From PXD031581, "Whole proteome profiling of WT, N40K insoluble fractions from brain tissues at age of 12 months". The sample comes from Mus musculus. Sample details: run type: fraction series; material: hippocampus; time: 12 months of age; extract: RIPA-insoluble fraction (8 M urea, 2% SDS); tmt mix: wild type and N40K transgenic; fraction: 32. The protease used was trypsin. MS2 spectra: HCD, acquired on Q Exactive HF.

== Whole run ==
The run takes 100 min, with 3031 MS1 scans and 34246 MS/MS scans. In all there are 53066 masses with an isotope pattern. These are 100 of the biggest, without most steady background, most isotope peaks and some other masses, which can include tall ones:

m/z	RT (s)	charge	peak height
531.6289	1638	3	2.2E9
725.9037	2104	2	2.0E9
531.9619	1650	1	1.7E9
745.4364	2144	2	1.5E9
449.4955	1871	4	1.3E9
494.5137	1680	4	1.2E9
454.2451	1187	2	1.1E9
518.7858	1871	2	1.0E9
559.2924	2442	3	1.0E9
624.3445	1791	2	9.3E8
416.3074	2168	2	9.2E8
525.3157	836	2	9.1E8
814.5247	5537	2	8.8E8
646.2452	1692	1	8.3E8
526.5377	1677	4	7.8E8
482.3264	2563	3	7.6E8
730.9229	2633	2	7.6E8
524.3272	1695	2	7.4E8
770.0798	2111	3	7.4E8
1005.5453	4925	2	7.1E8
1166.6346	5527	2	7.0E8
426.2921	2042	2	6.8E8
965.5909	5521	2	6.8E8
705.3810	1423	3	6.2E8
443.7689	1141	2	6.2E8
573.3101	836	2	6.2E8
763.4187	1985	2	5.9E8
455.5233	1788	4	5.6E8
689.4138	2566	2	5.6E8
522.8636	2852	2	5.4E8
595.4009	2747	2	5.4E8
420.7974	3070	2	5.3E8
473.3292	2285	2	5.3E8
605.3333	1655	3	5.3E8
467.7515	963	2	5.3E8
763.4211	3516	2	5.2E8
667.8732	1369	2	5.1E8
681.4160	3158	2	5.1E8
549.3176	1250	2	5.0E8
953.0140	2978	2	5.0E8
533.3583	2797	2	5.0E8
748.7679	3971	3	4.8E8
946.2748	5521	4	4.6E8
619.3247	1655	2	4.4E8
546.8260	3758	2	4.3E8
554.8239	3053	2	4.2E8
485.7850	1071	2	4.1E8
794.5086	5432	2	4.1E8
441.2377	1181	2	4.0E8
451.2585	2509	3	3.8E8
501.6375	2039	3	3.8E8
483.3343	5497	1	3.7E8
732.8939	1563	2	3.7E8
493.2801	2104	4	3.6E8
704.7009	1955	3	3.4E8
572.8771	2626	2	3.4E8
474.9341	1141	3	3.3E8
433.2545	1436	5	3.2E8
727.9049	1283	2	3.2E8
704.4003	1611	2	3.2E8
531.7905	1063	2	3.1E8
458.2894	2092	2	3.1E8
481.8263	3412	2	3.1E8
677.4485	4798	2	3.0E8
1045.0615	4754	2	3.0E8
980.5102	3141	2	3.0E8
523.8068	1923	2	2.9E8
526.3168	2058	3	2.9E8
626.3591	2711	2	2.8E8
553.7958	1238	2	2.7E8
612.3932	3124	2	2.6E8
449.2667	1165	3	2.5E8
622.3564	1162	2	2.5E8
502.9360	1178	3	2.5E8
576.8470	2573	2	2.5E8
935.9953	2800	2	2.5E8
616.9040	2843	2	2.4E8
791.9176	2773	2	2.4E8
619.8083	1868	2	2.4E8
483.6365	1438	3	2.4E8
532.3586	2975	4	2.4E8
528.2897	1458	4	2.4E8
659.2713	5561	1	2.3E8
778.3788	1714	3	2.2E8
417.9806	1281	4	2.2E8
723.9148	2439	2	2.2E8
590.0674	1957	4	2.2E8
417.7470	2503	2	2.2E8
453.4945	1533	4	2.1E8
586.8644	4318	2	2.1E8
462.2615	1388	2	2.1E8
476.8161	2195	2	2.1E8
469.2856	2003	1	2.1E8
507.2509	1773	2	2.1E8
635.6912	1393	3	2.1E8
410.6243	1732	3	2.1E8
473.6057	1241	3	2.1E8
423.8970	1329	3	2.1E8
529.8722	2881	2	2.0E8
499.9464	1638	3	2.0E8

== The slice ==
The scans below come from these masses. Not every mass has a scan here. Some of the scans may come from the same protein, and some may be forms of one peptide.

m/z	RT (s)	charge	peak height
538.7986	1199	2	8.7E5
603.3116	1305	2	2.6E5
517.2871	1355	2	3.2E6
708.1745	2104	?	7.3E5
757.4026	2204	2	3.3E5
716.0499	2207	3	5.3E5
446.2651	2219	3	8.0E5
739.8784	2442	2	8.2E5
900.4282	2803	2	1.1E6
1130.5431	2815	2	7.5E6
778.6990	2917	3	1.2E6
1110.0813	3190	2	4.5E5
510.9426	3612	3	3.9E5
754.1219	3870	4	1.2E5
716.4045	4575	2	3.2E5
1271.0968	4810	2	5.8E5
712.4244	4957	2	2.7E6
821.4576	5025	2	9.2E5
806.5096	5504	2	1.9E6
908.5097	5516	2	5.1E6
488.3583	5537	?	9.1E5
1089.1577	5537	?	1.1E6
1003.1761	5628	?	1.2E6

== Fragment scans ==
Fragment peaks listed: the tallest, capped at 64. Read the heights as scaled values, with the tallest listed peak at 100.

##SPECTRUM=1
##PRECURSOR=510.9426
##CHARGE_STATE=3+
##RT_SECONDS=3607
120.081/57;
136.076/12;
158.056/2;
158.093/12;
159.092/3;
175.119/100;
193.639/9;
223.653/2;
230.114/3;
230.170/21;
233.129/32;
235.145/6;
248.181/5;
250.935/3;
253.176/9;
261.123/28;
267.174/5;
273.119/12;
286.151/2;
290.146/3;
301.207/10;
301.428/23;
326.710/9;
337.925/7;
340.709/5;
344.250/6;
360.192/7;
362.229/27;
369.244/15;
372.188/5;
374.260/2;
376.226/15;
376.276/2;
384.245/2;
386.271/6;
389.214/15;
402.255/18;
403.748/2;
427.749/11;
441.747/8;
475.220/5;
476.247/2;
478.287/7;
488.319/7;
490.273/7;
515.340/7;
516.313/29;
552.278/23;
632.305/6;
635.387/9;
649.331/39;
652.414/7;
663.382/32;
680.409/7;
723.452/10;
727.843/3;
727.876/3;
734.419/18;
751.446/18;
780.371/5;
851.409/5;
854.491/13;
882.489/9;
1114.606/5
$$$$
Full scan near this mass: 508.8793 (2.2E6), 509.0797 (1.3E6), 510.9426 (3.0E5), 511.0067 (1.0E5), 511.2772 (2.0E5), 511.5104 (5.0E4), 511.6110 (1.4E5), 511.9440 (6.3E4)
Rank 1: (+229.16)-RFFAMPYVDR (prob. 99%)
From: Large ribosomal subunit protein uL29m (Mrpl47, Q8K2Y7)
Fragment annotation: y(1) at 175.119 | y(2) at 290.146 | y(3) at 389.214 | y(4) at 552.278 | y(5) at 649.331 | y(6) at 780.371 | y(7) at 851.409 | b(1) at 386.271 | b(1)++ at 193.639 | b(2)++ at 267.174 | b(3) at 680.409 | b(3)++ at 340.709 | b(4) at 751.446 | b(4)++ at 376.226 | b(5) at 882.489 | b(5)++ at 441.747 | b(6)++ at 490.273 | y(1)-NH3 at 158.093 | y(2)-NH3 at 273.119 | y(3)-NH3 at 372.188 | y(5)-NH3 at 632.305 | b(2)-NH3 at 516.313 | b(3)-NH3 at 663.382 | b(4)-NH3 at 734.419 | a(3) at 652.414 | a(4) at 723.452 | a(5) at 854.491 | PY-CO internal at 233.129 | PY internal at 261.123 | PYV internal at 360.192 | PYVD internal at 475.220 | imm. F at 120.081 | imm. Y at 136.076 | tag ion at 230.170

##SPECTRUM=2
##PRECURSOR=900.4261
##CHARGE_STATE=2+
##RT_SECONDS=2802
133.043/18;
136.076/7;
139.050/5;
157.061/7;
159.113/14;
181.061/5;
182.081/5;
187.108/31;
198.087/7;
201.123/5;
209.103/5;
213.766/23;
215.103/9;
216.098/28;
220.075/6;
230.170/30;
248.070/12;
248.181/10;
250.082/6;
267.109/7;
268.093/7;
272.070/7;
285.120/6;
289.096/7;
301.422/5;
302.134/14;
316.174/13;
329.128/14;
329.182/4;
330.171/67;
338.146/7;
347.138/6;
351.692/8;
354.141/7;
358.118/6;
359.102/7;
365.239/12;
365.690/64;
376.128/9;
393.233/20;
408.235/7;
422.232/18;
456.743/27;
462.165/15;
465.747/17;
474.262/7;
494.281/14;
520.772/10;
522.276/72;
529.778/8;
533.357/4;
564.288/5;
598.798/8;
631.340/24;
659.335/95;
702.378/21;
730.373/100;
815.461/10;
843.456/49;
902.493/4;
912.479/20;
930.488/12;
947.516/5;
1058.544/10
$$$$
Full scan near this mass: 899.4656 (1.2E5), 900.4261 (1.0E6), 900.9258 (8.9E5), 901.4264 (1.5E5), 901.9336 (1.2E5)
Rank 1: (+229.16)-YEHALSQC(+57.02)SVDVY (prob. 99%)
From: Dynactin subunit 1 (Dctn1, O08788)
Fragment annotation: y(1) at 182.081 | b(1) at 393.233 | b(2) at 522.276 | b(3) at 659.335 | b(4) at 730.373 | b(5) at 843.456 | b(6) at 930.488 | b(6)++ at 465.747 | b(7) at 1058.544 | b(7)++ at 529.778 | b(6)-H2O at 912.479 | b(6)-H2O++ at 456.743 | b(7)-H2O++ at 520.772 | a(1) at 365.239 | a(2) at 494.281 | a(3) at 631.340 | a(4) at 702.378 | a(5) at 815.461 | a(6) at 902.493 | SV-CO internal at 159.113 | SV internal at 187.108 | SQ-H2O internal at 198.087 | LS internal at 201.123 | HA internal at 209.103 | VD internal at 215.103 | SQ internal at 216.098 | C(+57.02)S-CO internal at 220.075 | C(+57.02)S internal at 248.070 | EH internal at 267.109 | QC(+57.02) internal at 289.096 | SVD internal at 302.134 | C(+57.02)SV-H2O internal at 329.128 | LSQ internal at 329.182 | EHA internal at 338.146 | C(+57.02)SV internal at 347.138 | SQC(+57.02)-H2O internal at 358.118 | SQC(+57.02) internal at 376.128 | C(+57.02)SVD internal at 462.165 | imm. C(cam) at 133.043 | imm. Y at 136.076 | tag ion at 230.170

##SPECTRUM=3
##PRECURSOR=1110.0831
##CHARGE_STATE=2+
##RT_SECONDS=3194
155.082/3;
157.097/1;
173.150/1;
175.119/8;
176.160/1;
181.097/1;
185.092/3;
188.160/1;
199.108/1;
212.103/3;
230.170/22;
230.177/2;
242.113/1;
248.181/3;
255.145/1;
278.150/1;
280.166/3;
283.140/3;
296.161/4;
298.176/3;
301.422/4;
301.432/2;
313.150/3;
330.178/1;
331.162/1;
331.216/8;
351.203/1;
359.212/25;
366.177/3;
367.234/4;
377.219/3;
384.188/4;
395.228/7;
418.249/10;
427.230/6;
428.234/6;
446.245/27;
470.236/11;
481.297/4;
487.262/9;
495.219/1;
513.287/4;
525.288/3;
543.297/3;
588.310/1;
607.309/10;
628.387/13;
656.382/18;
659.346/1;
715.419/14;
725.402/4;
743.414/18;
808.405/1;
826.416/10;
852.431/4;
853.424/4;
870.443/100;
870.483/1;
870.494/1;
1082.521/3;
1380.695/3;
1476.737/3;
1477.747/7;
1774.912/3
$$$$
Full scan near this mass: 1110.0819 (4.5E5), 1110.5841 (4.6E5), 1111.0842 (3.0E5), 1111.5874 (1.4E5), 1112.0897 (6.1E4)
Rank 1: (+229.16)-ESPLSPPTVPDPGGATPGSAR (prob. 99%)
From: Centrosomal protein of 170 kDa protein B (Cep170b, Q80U49)
Fragment annotation: y(1) at 175.119 | y(5) at 487.262 | y(6) at 588.310 | y(7) at 659.346 | y(10) at 870.443 | y(12) at 1082.521 | y(16) at 1476.737 | b(1) at 359.212 | b(2) at 446.245 | b(3) at 543.297 | b(4) at 656.382 | b(5) at 743.414 | y(5)-NH3 at 470.236 | y(10)-H2O at 852.431 | y(10)-NH3 at 853.424 | b(2)-H2O at 428.234 | b(3)-H2O at 525.288 | b(5)-H2O at 725.402 | a(1) at 331.216 | a(2) at 418.249 | a(4) at 628.387 | a(5) at 715.419 | PG internal at 155.082 | SP-CO internal at 157.097 | PT-H2O internal at 181.097 | SP internal at 185.092 | PT internal at 199.108 | PGG internal at 212.103 | PGS internal at 242.113 | PPT-H2O internal at 278.150 | SPL-H2O internal at 280.166 | PGGA internal at 283.140 | PPT internal at 296.161 | SPL internal at 298.176 | PGSA internal at 313.150 | PGGAT internal at 384.188 | PLSP internal at 395.228 | PDPGGA internal at 495.219 | PPTVPD internal at 607.309 | tag ion at 230.170

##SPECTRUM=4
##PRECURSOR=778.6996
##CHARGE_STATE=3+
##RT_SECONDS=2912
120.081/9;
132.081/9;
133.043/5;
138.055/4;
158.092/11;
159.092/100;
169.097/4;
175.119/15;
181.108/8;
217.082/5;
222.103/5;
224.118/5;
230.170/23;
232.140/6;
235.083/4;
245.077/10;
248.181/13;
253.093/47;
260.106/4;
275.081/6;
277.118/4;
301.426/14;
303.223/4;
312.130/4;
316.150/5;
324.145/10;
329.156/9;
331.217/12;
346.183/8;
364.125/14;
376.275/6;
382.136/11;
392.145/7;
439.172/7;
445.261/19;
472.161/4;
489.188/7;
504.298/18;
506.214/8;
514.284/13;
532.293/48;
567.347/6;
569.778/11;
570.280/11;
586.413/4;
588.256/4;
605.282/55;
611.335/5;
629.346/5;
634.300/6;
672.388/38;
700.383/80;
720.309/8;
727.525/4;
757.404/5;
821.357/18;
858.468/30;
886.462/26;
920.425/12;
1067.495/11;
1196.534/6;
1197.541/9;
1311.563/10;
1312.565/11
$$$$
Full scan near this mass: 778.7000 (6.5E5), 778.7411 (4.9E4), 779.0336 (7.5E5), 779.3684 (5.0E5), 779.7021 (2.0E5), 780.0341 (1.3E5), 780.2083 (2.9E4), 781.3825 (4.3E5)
Rank 1: (+229.16)-TNSPAWHDEFVTDVC(+57.02)NGR (prob. 99%)
From: Protein kinase C epsilon type (Prkce, P16054)
Fragment annotation: y(1) at 175.119 | y(2) at 232.140 | y(3) at 346.183 | y(4) at 506.214 | y(5) at 605.282 | y(6) at 720.309 | y(7) at 821.357 | y(8) at 920.425 | y(9) at 1067.495 | y(10) at 1196.534 | y(11) at 1311.563 | b(1) at 331.217 | b(2) at 445.261 | b(3) at 532.293 | b(4) at 629.346 | b(5) at 700.383 | b(6) at 886.462 | b(8)++ at 569.778 | b(9)++ at 634.300 | y(1)-NH3 at 158.092 | y(3)-NH3 at 329.156 | y(4)-NH3 at 489.188 | y(5)-NH3 at 588.256 | b(3)-H2O at 514.284 | b(4)-H2O at 611.335 | a(1) at 303.223 | a(3) at 504.298 | a(5) at 672.388 | a(6) at 858.468 | PA internal at 169.097 | TD internal at 217.082 | DE internal at 245.077 | HD internal at 253.093 | VC(+57.02) internal at 260.106 | C(+57.02)N internal at 275.081 | EF internal at 277.118 | VTD internal at 316.150 | WH internal at 324.145 | HDE-H2O internal at 364.125 | HDE internal at 382.136 | DEF internal at 392.145 | WHD internal at 439.172 | imm. F at 120.081 | imm. C(cam) at 133.043 | imm. W at 159.092 | tag ion at 230.170 | b(8)++ isotope at 570.280 | y(10) isotope at 1197.541 | y(11) isotope at 1312.565

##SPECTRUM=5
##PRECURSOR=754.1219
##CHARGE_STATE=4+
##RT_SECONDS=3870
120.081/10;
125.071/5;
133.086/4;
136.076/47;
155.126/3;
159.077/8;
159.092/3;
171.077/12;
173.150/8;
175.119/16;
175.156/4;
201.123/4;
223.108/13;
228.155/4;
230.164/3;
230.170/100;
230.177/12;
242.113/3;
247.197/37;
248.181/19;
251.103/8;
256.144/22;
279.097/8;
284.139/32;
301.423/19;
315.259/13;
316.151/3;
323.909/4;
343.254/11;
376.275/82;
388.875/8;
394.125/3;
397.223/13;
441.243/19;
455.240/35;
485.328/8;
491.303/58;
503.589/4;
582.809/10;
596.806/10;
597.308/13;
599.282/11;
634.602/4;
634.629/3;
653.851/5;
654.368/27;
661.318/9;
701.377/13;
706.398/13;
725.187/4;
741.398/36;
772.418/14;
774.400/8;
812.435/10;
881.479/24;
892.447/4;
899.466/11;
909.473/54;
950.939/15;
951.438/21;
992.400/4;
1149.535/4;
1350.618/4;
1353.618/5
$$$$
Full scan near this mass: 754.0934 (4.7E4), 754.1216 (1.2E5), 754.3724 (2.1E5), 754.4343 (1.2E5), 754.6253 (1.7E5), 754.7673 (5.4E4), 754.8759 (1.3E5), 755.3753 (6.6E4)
Rank 1: (+229.16)-RDAEAHPWLSDYDDLTSASYDK(+229.16) (prob. 99%)
From: Peroxisomal targeting signal 1 receptor (Pex5, O09012)
Fragment annotation: y(1) at 376.275 | y(2) at 491.303 | y(3) at 654.368 | y(4) at 741.398 | y(5) at 812.435 | y(6) at 899.466 | b(4) at 701.377 | b(5) at 772.418 | b(6) at 909.473 | b(6)++ at 455.240 | b(8)++ at 596.806 | b(14)++ at 950.939 | b(6)-NH3 at 892.447 | a(6) at 881.479 | SA internal at 159.077 | LS internal at 201.123 | SY-CO internal at 223.108 | SY internal at 251.103 | PW-CO internal at 256.144 | DY internal at 279.097 | PW internal at 284.139 | LSD internal at 316.151 | DYD internal at 394.125 | PWL internal at 397.223 | PWLSD internal at 599.282 | imm. Y at 136.076 | imm. W at 159.092 | tag ion at 230.170 | b(8)++ isotope at 597.308 | b(14)++ isotope at 951.438

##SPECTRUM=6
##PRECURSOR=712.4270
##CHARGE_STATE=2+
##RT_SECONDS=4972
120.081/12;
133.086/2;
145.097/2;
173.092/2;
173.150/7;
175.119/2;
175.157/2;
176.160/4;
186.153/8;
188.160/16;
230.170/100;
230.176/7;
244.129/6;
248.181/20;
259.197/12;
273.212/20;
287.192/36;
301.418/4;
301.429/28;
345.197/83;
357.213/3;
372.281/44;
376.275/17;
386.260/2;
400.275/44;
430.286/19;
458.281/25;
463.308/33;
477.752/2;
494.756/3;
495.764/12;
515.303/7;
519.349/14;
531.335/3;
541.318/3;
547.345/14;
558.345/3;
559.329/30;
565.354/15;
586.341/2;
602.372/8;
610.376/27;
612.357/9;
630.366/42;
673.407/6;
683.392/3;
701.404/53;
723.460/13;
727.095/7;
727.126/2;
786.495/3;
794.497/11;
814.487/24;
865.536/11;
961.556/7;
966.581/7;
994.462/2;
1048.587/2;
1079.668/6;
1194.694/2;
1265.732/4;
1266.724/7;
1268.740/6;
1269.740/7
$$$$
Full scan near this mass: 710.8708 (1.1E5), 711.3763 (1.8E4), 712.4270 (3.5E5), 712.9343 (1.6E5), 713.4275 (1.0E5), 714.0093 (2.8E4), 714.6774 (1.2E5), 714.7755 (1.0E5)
Rank 1: (+229.16)-DITAALFSK(+229.16) (prob. 90%)
From: WD and tetratricopeptide repeats protein 1 (Wdtc1, Q80ZK9)
Fragment annotation: y(1) at 376.275 | y(2) at 463.308 | y(3) at 610.376 | y(4) at 723.460 | y(5) at 794.497 | y(6) at 865.536 | y(7) at 966.581 | y(8) at 1079.668 | b(1) at 345.197 | b(2) at 458.281 | b(3) at 559.329 | b(4) at 630.366 | b(5) at 701.404 | b(6) at 814.487 | b(7) at 961.556 | b(8) at 1048.587 | b(3)-H2O at 541.318 | b(4)-H2O at 612.357 | b(5)-H2O at 683.392 | a(2) at 430.286 | a(3) at 531.335 | a(4) at 602.372 | a(5) at 673.407 | a(6) at 786.495 | TA-CO internal at 145.097 | TA internal at 173.092 | TAA internal at 244.129 | ITAA internal at 357.213 | imm. F at 120.081 | tag ion at 230.170

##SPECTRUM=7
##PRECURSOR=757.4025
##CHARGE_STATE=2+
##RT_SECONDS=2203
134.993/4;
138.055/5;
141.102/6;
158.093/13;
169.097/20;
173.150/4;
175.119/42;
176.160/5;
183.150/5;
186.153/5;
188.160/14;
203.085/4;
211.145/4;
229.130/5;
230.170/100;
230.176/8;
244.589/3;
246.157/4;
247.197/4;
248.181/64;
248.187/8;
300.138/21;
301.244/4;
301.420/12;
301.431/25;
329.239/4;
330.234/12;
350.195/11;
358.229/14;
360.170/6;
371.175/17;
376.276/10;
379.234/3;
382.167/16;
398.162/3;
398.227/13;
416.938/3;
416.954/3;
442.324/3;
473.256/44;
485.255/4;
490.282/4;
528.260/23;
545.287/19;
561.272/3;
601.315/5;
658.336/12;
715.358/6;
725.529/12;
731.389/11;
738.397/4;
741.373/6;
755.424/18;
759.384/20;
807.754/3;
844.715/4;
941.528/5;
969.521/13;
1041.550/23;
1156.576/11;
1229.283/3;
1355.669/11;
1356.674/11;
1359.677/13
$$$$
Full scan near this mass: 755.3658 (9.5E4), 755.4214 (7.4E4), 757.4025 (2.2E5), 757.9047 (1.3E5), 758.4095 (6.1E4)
Rank 1: (+229.16)-QDQGTPLPAMAR (prob. 99%)
From: Tyrosine-protein phosphatase non-receptor type 14 (Ptpn14, Q62130)
Fragment annotation: y(1) at 175.119 | y(2) at 246.157 | y(5) at 545.287 | y(7) at 755.424 | y(10) at 1041.550 | y(11) at 1156.576 | b(1) at 358.229 | b(2) at 473.256 | b(3) at 601.315 | b(4) at 658.336 | b(5) at 759.384 | b(7) at 969.521 | y(1)-NH3 at 158.093 | y(2)-NH3 at 229.130 | y(3)-NH3 at 360.170 | y(5)-NH3 at 528.260 | y(7)-NH3 at 738.397 | b(5)-H2O at 741.373 | a(1) at 330.234 | a(5) at 731.389 | a(7) at 941.528 | PAM internal at 300.138 | PAMA internal at 371.175 | PLPA internal at 379.234 | tag ion at 230.170

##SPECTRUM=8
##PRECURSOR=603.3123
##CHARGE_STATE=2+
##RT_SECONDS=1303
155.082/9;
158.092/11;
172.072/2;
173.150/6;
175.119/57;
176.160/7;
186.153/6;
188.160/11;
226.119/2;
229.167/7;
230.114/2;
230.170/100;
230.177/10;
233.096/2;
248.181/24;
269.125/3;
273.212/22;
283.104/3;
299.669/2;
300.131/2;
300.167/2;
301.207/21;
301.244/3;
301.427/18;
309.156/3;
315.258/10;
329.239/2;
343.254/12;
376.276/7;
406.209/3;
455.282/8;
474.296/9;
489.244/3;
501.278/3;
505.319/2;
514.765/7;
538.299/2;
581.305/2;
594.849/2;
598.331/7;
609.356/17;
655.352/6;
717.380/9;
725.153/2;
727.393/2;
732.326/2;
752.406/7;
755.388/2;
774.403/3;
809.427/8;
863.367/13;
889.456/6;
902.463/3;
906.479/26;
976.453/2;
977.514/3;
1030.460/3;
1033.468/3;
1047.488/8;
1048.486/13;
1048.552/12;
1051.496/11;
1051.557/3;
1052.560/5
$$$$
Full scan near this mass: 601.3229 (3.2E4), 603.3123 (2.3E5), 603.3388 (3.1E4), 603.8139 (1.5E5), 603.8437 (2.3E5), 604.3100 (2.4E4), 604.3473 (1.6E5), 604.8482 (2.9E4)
Rank 1: (+229.16)-IMENGQER (prob. 98%)
From: DnaJ homolog subfamily B member 2 (Dnajb2, Q9QYI5)
Fragment annotation: y(1) at 175.119 | y(4) at 489.244 | y(6) at 732.326 | y(7) at 863.367 | b(1) at 343.254 | b(2) at 474.296 | b(4) at 717.380 | b(5) at 774.403 | b(6) at 902.463 | y(1)-NH3 at 158.092 | a(1) at 315.258 | NGQ internal at 300.131 | tag ion at 230.170
Likely also present: (+229.16)-APGPGPPSAAR, charge 2, m/z 603.84; its peaks: b(3) at 455.282 | y(5) at 501.278 | y(6) at 598.331 | b(5) at 609.356 | y(7) at 655.352 | y(8) at 752.406 | y(9) at 809.427 | y(10) at 906.479

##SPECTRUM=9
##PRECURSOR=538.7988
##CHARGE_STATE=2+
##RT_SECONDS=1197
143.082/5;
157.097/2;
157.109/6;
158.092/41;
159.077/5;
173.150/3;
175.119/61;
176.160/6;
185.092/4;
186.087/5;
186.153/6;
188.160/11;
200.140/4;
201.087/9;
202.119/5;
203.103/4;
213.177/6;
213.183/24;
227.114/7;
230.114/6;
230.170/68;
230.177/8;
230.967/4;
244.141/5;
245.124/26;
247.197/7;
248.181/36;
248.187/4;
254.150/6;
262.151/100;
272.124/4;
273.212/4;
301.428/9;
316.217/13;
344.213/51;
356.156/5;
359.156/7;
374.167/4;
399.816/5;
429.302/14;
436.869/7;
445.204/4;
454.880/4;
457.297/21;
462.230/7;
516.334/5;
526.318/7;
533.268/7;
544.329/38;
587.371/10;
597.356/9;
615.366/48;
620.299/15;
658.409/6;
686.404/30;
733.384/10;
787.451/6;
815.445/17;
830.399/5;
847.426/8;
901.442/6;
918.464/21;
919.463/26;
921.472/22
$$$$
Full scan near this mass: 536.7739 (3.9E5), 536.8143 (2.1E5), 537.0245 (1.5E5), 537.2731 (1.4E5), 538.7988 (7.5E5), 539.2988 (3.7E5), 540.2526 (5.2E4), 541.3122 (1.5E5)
Rank 1: (+229.16)-NLSAAESR (prob. 99%)
From: Ubiquitin carboxyl-terminal hydrolase 53 (Usp53, P15975)
Fragment annotation: y(1) at 175.119 | y(2) at 262.151 | y(4) at 462.230 | y(5) at 533.268 | y(6) at 620.299 | y(7) at 733.384 | b(1) at 344.213 | b(2) at 457.297 | b(3) at 544.329 | b(4) at 615.366 | b(5) at 686.404 | b(6) at 815.445 | y(1)-H2O at 157.109 | y(1)-NH3 at 158.092 | y(2)-H2O at 244.141 | y(2)-NH3 at 245.124 | y(3)-NH3 at 374.167 | y(4)-NH3 at 445.204 | b(3)-H2O at 526.318 | b(4)-H2O at 597.356 | a(1) at 316.217 | a(2) at 429.302 | a(3) at 516.334 | a(4) at 587.371 | a(5) at 658.409 | a(6) at 787.451 | AA internal at 143.082 | SA internal at 159.077 | AE internal at 201.087 | SAA internal at 230.114 | AAE internal at 272.124 | SAAE internal at 359.156 | tag ion at 230.170

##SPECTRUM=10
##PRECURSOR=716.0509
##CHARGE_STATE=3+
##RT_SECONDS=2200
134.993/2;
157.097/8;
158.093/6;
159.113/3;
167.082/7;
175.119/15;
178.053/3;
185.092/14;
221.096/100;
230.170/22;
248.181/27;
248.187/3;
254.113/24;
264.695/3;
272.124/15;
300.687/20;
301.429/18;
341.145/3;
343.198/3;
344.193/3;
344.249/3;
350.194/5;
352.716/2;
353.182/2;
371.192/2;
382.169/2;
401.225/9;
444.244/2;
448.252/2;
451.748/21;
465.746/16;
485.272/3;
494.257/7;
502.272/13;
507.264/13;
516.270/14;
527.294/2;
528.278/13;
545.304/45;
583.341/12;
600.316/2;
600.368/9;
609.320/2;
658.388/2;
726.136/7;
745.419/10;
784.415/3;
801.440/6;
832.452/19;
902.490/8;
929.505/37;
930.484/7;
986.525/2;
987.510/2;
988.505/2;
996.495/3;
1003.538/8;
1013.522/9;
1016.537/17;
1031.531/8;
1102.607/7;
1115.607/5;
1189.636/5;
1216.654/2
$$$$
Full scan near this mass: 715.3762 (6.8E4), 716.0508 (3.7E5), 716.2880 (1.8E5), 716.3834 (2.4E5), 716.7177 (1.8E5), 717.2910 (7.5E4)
Rank 1: (+229.16)-RVDSNETVSPSSLPSSVR (prob. 99%)
From: Ubiquitin carboxyl-terminal hydrolase 53 (Usp53, P15975)
Fragment annotation: y(1) at 175.119 | y(4) at 448.252 | y(5) at 545.304 | y(6) at 658.388 | y(7) at 745.419 | y(8) at 832.452 | y(9) at 929.505 | y(10) at 1016.537 | y(11) at 1115.607 | y(12) at 1216.654 | b(3) at 600.368 | b(3)++ at 300.687 | b(5) at 801.440 | b(5)++ at 401.225 | b(6) at 930.484 | b(6)++ at 465.746 | b(7) at 1031.531 | b(7)++ at 516.270 | b(9)++ at 609.320 | y(1)-NH3 at 158.093 | y(3)-NH3 at 344.193 | y(5)-H2O at 527.294 | y(5)-NH3 at 528.278 | b(3)-NH3 at 583.341 | b(5)-NH3 at 784.415 | b(7)-H2O at 1013.522 | b(7)-H2O++ at 507.264 | b(9)-H2O++ at 600.316 | a(6) at 902.490 | a(7) at 1003.538 | SP-CO internal at 157.097 | SP-H2O internal at 167.082 | SP internal at 185.092 | SPS-H2O internal at 254.113 | SPS internal at 272.124 | VSPS internal at 371.192 | tag ion at 230.170

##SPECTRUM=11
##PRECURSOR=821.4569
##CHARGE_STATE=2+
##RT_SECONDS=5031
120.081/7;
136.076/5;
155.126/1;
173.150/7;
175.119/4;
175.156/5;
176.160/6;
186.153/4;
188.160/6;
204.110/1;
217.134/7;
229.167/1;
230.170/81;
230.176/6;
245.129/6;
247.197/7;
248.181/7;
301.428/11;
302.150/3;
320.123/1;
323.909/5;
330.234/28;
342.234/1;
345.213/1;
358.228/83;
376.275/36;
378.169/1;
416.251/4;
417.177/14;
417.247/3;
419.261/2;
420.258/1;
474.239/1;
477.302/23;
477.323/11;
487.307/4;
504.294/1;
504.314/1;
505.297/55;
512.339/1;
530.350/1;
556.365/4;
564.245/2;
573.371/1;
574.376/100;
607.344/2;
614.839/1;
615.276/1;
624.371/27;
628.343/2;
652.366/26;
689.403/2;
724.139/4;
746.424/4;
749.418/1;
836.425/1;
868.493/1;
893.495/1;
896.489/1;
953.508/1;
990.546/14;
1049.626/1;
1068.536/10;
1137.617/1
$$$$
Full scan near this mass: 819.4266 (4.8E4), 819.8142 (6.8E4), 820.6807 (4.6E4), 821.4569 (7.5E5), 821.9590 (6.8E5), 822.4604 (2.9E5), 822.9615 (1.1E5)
Rank 1: (+229.16)-QFFPFGDPTK(+229.16) (prob. 99%)
From: Neuronal calcium sensor 1 (Ncs1, Q8BNY6)
Fragment annotation: y(1) at 376.275 | y(2) at 477.323 | y(3) at 574.376 | y(4) at 689.403 | y(5) at 746.424 | y(6) at 893.495 | y(7) at 990.546 | y(8) at 1137.617 | b(1) at 358.228 | b(2) at 505.297 | b(3) at 652.366 | b(4) at 749.418 | b(5) at 896.489 | b(6) at 953.508 | b(7) at 1068.536 | y(3)-H2O at 556.365 | a(1) at 330.234 | a(2) at 477.302 | a(3) at 624.371 | a(5) at 868.493 | FP-CO internal at 217.134 | FP internal at 245.129 | PFG internal at 302.150 | FGD internal at 320.123 | PFGD internal at 417.177 | PFGDPT internal at 615.276 | imm. F at 120.081 | tag ion at 230.170

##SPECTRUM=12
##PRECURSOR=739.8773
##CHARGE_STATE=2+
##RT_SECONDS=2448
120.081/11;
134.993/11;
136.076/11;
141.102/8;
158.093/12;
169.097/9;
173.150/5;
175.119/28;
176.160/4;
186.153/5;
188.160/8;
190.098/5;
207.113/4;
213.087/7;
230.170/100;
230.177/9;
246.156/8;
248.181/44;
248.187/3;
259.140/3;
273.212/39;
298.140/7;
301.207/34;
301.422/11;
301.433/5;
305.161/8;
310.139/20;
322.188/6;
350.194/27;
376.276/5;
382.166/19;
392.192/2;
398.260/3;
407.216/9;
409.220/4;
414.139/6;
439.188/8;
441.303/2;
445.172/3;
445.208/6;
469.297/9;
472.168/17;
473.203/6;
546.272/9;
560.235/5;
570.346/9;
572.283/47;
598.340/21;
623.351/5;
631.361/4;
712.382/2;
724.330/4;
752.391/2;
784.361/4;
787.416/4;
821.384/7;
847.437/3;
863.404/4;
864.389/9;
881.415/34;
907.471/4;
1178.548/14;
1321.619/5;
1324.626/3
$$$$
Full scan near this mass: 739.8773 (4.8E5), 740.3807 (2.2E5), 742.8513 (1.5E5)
Rank 1: (+229.16)-APAEPPDYSFR (prob. 99%)
From: Centrosomal protein of 170 kDa protein B (Cep170b, Q80U49)
Fragment annotation: y(1) at 175.119 | y(2) at 322.188 | y(3) at 409.220 | y(4) at 572.283 | y(6) at 784.361 | y(7) at 881.415 | y(10) at 1178.548 | b(1) at 301.207 | b(2) at 398.260 | b(3) at 469.297 | b(4) at 598.340 | b(7) at 907.471 | y(1)-NH3 at 158.093 | y(2)-NH3 at 305.161 | y(3)-NH3 at 392.192 | y(7)-H2O at 863.404 | y(7)-NH3 at 864.389 | a(1) at 273.212 | a(3) at 441.303 | a(4) at 570.346 | PA-CO internal at 141.102 | PA internal at 169.097 | PD internal at 213.087 | PAE internal at 298.140 | PPD internal at 310.139 | PPDY internal at 473.203 | PPDYS internal at 560.235 | imm. F at 120.081 | imm. Y at 136.076 | tag ion at 230.170

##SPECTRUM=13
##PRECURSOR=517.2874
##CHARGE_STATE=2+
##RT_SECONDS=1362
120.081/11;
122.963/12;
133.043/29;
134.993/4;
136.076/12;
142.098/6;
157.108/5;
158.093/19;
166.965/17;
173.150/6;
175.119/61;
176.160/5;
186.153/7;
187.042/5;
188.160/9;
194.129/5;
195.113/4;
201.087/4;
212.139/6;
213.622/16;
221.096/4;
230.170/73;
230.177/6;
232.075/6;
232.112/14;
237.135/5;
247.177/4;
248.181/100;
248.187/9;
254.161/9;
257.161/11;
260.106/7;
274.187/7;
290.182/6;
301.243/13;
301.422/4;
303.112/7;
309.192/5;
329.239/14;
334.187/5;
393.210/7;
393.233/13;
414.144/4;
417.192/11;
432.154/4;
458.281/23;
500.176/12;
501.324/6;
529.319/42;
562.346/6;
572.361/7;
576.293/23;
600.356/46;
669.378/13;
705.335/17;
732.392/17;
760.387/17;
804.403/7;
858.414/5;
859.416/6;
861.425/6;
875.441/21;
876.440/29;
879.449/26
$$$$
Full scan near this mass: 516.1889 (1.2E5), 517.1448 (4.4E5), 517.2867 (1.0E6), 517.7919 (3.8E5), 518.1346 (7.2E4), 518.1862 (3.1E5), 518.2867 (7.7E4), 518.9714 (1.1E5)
Rank 1: (+229.16)-VEAAC(+57.02)VR (prob. 99%)
From: Calcium-binding and coiled-coil domain-containing protein 1 (Calcoco1, Q8CGU1)
Fragment annotation: y(1) at 175.119 | y(2) at 274.187 | y(5) at 576.293 | y(6) at 705.335 | b(1) at 329.239 | b(2) at 458.281 | b(3) at 529.319 | b(4) at 600.356 | b(5) at 760.387 | y(1)-H2O at 157.108 | y(1)-NH3 at 158.093 | y(2)-NH3 at 257.161 | y(3)-NH3 at 417.192 | a(1) at 301.243 | a(3) at 501.324 | a(4) at 572.361 | a(5) at 732.392 | AAC(+57.02) internal at 303.112 | EAAC(+57.02) internal at 432.154 | imm. C(cam) at 133.043 | tag ion at 230.170

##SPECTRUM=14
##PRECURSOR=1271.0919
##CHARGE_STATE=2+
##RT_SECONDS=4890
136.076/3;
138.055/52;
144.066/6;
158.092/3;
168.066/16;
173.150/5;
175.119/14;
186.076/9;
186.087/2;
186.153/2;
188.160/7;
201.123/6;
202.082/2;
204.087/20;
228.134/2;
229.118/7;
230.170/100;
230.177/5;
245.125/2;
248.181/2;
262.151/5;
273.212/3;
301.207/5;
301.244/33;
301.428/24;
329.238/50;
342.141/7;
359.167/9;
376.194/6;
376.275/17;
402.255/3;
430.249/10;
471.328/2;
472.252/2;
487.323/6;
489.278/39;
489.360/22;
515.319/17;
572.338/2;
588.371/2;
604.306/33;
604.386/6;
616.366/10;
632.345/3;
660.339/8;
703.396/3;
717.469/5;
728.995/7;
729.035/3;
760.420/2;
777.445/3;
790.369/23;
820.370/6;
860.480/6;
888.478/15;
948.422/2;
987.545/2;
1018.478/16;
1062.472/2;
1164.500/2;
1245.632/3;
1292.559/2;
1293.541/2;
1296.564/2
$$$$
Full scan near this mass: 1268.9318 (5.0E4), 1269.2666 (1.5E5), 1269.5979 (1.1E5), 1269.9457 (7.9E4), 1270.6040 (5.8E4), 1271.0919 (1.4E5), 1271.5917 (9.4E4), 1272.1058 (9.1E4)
Rank 1: (+229.16)-VWTSGQVEEYDLDADDINSR (prob. 90%)
From: Aquaporin-1 (Aqp1, Q02013)
Fragment annotation: y(1) at 175.119 | y(2) at 262.151 | y(3) at 376.194 | y(4) at 489.278 | y(5) at 604.306 | y(7) at 790.369 | y(9) at 1018.478 | y(11) at 1296.564 | b(1) at 329.238 | b(2) at 515.319 | b(3) at 616.366 | b(4) at 703.396 | b(5) at 760.420 | b(6) at 888.478 | b(7) at 987.545 | b(9) at 1245.632 | y(1)-NH3 at 158.092 | y(2)-NH3 at 245.125 | y(3)-NH3 at 359.167 | y(4)-NH3 at 472.252 | a(1) at 301.244 | a(2) at 487.323 | a(3) at 588.371 | a(6) at 860.480 | GQ internal at 186.087 | VE-CO internal at 201.123 | NS internal at 202.082 | QV internal at 228.134 | VE internal at 229.118 | imm. Y at 136.076 | tag ion at 230.170

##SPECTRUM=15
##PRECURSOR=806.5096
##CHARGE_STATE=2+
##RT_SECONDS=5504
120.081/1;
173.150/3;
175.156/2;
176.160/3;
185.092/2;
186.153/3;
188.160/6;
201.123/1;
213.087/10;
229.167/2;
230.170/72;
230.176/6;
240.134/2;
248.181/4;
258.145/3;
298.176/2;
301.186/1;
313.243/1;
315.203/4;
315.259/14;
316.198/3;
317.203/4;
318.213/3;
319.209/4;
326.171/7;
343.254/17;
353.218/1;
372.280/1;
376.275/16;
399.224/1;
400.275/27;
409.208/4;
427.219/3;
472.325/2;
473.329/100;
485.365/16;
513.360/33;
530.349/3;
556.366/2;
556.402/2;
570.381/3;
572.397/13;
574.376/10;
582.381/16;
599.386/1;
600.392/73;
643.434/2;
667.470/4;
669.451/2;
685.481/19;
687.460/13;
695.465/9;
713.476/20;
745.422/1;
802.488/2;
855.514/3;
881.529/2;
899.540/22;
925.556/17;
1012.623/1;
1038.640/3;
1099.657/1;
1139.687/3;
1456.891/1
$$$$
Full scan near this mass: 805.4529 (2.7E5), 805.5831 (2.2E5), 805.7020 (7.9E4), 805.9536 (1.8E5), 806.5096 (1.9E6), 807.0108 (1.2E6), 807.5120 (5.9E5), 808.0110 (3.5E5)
Rank 1: (+229.16)-LGLSIPDLTPK(+229.16) (prob. 99%)
From: Transmembrane protein 65 (Tmem65, Q4VAE3)
Fragment annotation: y(1) at 376.275 | y(2) at 473.329 | y(3) at 574.376 | y(4) at 687.460 | y(5) at 802.488 | y(6) at 899.540 | y(7) at 1012.623 | y(8) at 1099.657 | b(1) at 343.254 | b(2) at 400.275 | b(3) at 513.360 | b(4) at 600.392 | b(5) at 713.476 | b(7) at 925.556 | b(8) at 1038.640 | b(9) at 1139.687 | y(3)-H2O at 556.366 | y(4)-H2O at 669.451 | y(6)-H2O at 881.529 | b(4)-H2O at 582.381 | b(5)-H2O at 695.465 | a(1) at 315.259 | a(2) at 372.280 | a(3) at 485.365 | a(4) at 572.397 | a(5) at 685.481 | PD-CO internal at 185.092 | LS internal at 201.123 | PD internal at 213.087 | GLS-H2O internal at 240.134 | GLS internal at 258.145 | SIP internal at 298.176 | IPD internal at 326.171 | PDLT internal at 427.219 | tag ion at 230.170

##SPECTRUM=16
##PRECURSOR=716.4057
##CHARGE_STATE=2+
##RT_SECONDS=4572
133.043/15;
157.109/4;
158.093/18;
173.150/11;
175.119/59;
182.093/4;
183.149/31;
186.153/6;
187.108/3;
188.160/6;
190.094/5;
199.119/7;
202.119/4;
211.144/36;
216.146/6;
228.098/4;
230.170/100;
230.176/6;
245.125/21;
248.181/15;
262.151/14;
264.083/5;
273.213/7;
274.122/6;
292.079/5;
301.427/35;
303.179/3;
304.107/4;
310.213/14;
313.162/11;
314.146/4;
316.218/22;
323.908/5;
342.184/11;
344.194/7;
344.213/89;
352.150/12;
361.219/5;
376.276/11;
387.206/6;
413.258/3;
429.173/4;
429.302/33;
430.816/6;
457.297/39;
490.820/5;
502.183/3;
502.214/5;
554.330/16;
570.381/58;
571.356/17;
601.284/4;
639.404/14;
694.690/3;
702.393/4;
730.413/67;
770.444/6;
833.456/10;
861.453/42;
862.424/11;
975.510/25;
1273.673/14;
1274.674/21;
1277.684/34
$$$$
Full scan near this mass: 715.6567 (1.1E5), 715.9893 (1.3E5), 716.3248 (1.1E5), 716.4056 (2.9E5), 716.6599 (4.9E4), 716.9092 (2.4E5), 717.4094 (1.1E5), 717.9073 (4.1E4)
Rank 1: (+229.16)-NILC(+57.02)MPIVSR (prob. 99%)
From: cAMP and cAMP-inhibited cGMP 3',5'-cyclic phosphodiesterase 10A (Pde10a, Q8CA95)
Fragment annotation: y(1) at 175.119 | y(2) at 262.151 | y(3) at 361.219 | y(5) at 571.356 | y(6) at 702.393 | y(7) at 862.424 | y(8) at 975.510 | b(1) at 344.213 | b(2) at 457.297 | b(3) at 570.381 | b(4) at 730.413 | b(5) at 861.453 | y(1)-H2O at 157.109 | y(1)-NH3 at 158.093 | y(2)-NH3 at 245.125 | y(3)-NH3 at 344.194 | y(5)-NH3 at 554.330 | a(1) at 316.218 | a(2) at 429.302 | a(5) at 833.456 | PI-CO internal at 183.149 | VS internal at 187.108 | PI internal at 211.144 | C(+57.02)M-CO internal at 264.083 | LC(+57.02) internal at 274.122 | C(+57.02)M internal at 292.079 | PIV internal at 310.213 | MPI internal at 342.184 | ILC(+57.02) internal at 387.206 | LC(+57.02)MP internal at 502.214 | imm. C(cam) at 133.043 | tag ion at 230.170

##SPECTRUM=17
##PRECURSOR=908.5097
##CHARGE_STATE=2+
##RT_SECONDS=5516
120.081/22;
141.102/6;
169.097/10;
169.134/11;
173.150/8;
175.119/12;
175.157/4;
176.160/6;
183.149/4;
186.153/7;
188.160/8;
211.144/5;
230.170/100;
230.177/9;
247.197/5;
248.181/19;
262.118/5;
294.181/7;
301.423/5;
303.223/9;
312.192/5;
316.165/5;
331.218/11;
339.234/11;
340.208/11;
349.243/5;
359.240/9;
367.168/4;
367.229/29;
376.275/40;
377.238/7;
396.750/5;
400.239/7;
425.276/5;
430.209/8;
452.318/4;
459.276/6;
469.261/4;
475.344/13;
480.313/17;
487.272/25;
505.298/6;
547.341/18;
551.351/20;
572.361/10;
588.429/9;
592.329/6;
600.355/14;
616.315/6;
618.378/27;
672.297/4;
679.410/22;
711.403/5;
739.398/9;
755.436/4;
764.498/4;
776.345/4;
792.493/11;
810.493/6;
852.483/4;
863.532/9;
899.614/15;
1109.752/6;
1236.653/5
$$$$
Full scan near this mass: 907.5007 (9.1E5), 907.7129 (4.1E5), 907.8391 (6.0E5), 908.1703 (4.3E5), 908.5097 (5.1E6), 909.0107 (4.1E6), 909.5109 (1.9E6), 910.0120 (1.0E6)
Rank 1: (+229.16)-FQSFIESC(+57.02)LVK(+229.16) (prob. 99%)
From: Traf2 and NCK-interacting protein kinase (Tnik, P83510)
Fragment annotation: y(1) at 376.275 | y(2) at 475.344 | y(3) at 588.429 | b(1) at 377.238 | b(2) at 505.298 | b(3) at 592.329 | b(4) at 739.398 | b(5) at 852.483 | a(1) at 349.243 | a(4) at 711.403 | imm. F at 120.081 | tag ion at 230.170

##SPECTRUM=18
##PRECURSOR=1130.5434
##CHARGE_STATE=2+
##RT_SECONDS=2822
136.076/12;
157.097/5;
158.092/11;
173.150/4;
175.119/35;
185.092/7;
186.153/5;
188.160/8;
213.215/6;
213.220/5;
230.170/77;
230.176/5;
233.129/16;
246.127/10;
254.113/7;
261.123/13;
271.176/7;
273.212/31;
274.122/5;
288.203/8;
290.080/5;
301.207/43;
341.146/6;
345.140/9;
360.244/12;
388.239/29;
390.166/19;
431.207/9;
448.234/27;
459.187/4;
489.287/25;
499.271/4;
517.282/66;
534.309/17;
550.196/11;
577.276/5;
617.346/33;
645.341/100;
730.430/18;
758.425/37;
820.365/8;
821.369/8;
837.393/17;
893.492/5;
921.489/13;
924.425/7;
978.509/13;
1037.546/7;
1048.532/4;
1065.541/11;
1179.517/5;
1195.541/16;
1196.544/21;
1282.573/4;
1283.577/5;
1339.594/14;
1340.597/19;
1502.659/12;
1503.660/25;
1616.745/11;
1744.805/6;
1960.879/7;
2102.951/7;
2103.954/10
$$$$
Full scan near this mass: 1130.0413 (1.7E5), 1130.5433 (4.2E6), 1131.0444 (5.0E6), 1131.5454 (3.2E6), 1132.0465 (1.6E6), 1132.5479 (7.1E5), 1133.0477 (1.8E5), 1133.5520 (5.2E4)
Rank 1: (+229.16)-ASEQIYGSPSSSPYEC(+57.02)LR (prob. 99%)
From: Dynactin subunit 1 (Dctn1, O08788)
Fragment annotation: y(1) at 175.119 | y(2) at 288.203 | y(3) at 448.234 | y(4) at 577.276 | y(6) at 837.393 | y(7) at 924.425 | y(10) at 1195.541 | y(11) at 1282.573 | y(12) at 1339.594 | y(13) at 1502.659 | b(1) at 301.207 | b(2) at 388.239 | b(3) at 517.282 | b(4) at 645.341 | b(5) at 758.425 | b(6) at 921.489 | b(7) at 978.509 | b(8) at 1065.541 | y(1)-NH3 at 158.092 | y(2)-NH3 at 271.176 | y(3)-NH3 at 431.207 | y(6)-NH3 at 820.365 | b(3)-H2O at 499.271 | a(1) at 273.212 | a(2) at 360.244 | a(3) at 489.287 | a(4) at 617.346 | a(5) at 730.430 | a(6) at 893.492 | a(8) at 1037.546 | SP-CO internal at 157.097 | SP internal at 185.092 | PY-CO internal at 233.129 | C(+57.02)L-CO internal at 246.127 | PY internal at 261.123 | C(+57.02)L internal at 274.122 | EC(+57.02) internal at 290.080 | SEQ internal at 345.140 | PYE internal at 390.166 | PYEC(+57.02) internal at 550.196 | imm. Y at 136.076 | tag ion at 230.170 | y(6)-NH3 isotope at 821.369 | y(10) isotope at 1196.544 | y(11) isotope at 1283.577 | y(12) isotope at 1340.597

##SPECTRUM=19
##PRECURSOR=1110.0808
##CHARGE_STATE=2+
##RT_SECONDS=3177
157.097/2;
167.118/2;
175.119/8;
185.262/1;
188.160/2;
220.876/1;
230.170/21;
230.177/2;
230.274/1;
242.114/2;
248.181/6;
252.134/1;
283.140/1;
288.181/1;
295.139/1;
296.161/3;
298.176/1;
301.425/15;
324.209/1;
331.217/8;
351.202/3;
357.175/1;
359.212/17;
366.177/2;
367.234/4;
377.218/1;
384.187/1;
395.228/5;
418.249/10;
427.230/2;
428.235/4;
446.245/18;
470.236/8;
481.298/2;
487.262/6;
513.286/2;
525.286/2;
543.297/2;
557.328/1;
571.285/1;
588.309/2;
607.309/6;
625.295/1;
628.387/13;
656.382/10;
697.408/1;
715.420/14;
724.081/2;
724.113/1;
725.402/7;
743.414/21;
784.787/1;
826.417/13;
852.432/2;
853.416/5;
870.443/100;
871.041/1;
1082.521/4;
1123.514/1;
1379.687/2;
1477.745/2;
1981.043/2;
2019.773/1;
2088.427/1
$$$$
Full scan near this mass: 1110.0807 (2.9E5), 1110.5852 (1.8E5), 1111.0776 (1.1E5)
The same precursor as scan 3 and at about the same time. Recurring here: that scan's b(3), b(4), b(5), y(1), y(5), y(6), y(10) and y(12).
Rank 1: (+229.16)-ESPLSPPTVPDPGGATPGSAR (prob. 99%)
From: Centrosomal protein of 170 kDa protein B (Cep170b, Q80U49)
Fragment annotation: y(1) at 175.119 | y(5) at 487.262 | y(6) at 588.309 | y(10) at 870.443 | y(12) at 1082.521 | y(15) at 1379.687 | b(1) at 359.212 | b(2) at 446.245 | b(3) at 543.297 | b(4) at 656.382 | b(5) at 743.414 | y(5)-NH3 at 470.236 | y(6)-NH3 at 571.285 | y(10)-H2O at 852.432 | y(10)-NH3 at 853.416 | b(2)-H2O at 428.235 | b(3)-H2O at 525.286 | b(5)-H2O at 725.402 | a(1) at 331.217 | a(2) at 418.249 | a(4) at 628.387 | a(5) at 715.420 | PGS internal at 242.114 | PGGA internal at 283.140 | PPT internal at 296.161 | SPL internal at 298.176 | PGGAT internal at 384.187 | PLSP internal at 395.228 | PPTVPD internal at 607.309 | tag ion at 230.170

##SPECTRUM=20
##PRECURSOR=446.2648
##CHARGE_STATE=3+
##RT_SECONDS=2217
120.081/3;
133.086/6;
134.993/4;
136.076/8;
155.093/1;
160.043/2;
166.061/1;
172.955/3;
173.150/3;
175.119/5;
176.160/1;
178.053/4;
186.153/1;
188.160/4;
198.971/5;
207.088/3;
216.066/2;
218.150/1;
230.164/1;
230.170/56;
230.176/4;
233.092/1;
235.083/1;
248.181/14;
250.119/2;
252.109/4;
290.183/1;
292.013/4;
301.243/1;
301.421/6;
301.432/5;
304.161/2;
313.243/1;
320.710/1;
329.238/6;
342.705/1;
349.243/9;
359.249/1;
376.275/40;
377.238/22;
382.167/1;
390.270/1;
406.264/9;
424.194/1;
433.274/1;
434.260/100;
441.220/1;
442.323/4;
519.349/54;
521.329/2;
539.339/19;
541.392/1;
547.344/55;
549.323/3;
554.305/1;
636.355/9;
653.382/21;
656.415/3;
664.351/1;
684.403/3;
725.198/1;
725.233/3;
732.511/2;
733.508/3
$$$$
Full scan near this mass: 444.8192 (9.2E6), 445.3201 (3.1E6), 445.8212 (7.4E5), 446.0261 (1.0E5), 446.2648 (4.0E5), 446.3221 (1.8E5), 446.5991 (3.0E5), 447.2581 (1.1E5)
Rank 1: (+229.16)-FGIHNYK(+229.16) (prob. 99%)
From: Protein kinase C epsilon type (Prkce, P16054)
Fragment annotation: y(1) at 376.275 | y(2) at 539.339 | y(3) at 653.382 | b(1) at 377.238 | b(2) at 434.260 | b(3) at 547.344 | b(4) at 684.403 | b(4)++ at 342.705 | y(1)-NH3 at 359.249 | y(2)-H2O at 521.329 | y(3)-NH3 at 636.355 | a(1) at 349.243 | a(2) at 406.264 | a(3) at 519.349 | HN internal at 252.109 | imm. F at 120.081 | imm. Y at 136.076 | tag ion at 230.170

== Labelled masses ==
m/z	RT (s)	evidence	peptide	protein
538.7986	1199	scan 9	(+229.16)-NLSAAESR	Usp53
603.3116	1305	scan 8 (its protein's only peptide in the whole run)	(+229.16)-IMENGQER	Dnajb2 (rests on one peptide)
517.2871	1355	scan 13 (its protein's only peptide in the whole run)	(+229.16)-VEAAC(+57.02)VR	Calcoco1 (rests on one peptide)
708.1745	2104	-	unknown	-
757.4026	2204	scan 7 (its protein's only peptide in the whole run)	(+229.16)-QDQGTPLPAMAR	Ptpn14 (rests on one peptide)
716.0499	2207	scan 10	(+229.16)-RVDSNETVSPSSLPSSVR	Usp53
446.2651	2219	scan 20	(+229.16)-FGIHNYK(+229.16)	Prkce
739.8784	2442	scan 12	(+229.16)-APAEPPDYSFR	Cep170b
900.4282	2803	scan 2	(+229.16)-YEHALSQC(+57.02)SVDVY	Dctn1
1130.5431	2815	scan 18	(+229.16)-ASEQIYGSPSSSPYEC(+57.02)LR	Dctn1
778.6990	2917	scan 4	(+229.16)-TNSPAWHDEFVTDVC(+57.02)NGR	Prkce
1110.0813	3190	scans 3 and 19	(+229.16)-ESPLSPPTVPDPGGATPGSAR	Cep170b
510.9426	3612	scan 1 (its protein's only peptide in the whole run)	(+229.16)-RFFAMPYVDR	Mrpl47 (rests on one peptide)
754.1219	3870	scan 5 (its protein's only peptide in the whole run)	(+229.16)-RDAEAHPWLSDYDDLTSASYDK(+229.16)	Pex5 (rests on one peptide)
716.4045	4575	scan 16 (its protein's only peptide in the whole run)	(+229.16)-NILC(+57.02)MPIVSR	Pde10a (rests on one peptide)
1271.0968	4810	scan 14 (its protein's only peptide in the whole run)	(+229.16)-VWTSGQVEEYDLDADDINSR	Aqp1 (rests on one peptide)
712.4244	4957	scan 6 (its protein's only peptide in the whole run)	(+229.16)-DITAALFSK(+229.16)	Wdtc1 (rests on one peptide)
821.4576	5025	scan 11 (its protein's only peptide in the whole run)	(+229.16)-QFFPFGDPTK(+229.16)	Ncs1 (rests on one peptide)
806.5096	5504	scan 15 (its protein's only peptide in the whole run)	(+229.16)-LGLSIPDLTPK(+229.16)	Tmem65 (rests on one peptide)
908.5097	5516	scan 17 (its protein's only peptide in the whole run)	(+229.16)-FQSFIESC(+57.02)LVK(+229.16)	Tnik (rests on one peptide)
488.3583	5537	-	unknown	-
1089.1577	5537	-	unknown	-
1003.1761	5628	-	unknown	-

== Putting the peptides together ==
- Scans 2 and 18: 2 peptides of Dynactin subunit 1 (Dctn1, O08788). These scans cover residues 670-682 and 873-890 of its 1281 residues.
- Scans 3, 12 and 19: 2 peptides of Centrosomal protein of 170 kDa protein B (Cep170b, Q80U49). These scans cover residues 210-220 and 977-997 of its 1574 residues.
- Scans 4 and 20: 2 peptides of Protein kinase C epsilon type (Prkce, P16054). These scans cover residues 60-77 and 245-251 of its 737 residues.
- Scans 9 and 10: 2 peptides of Ubiquitin carboxyl-terminal hydrolase 53 (Usp53, P15975). These scans cover residues 665-672 and 846-863 of its 1069 residues.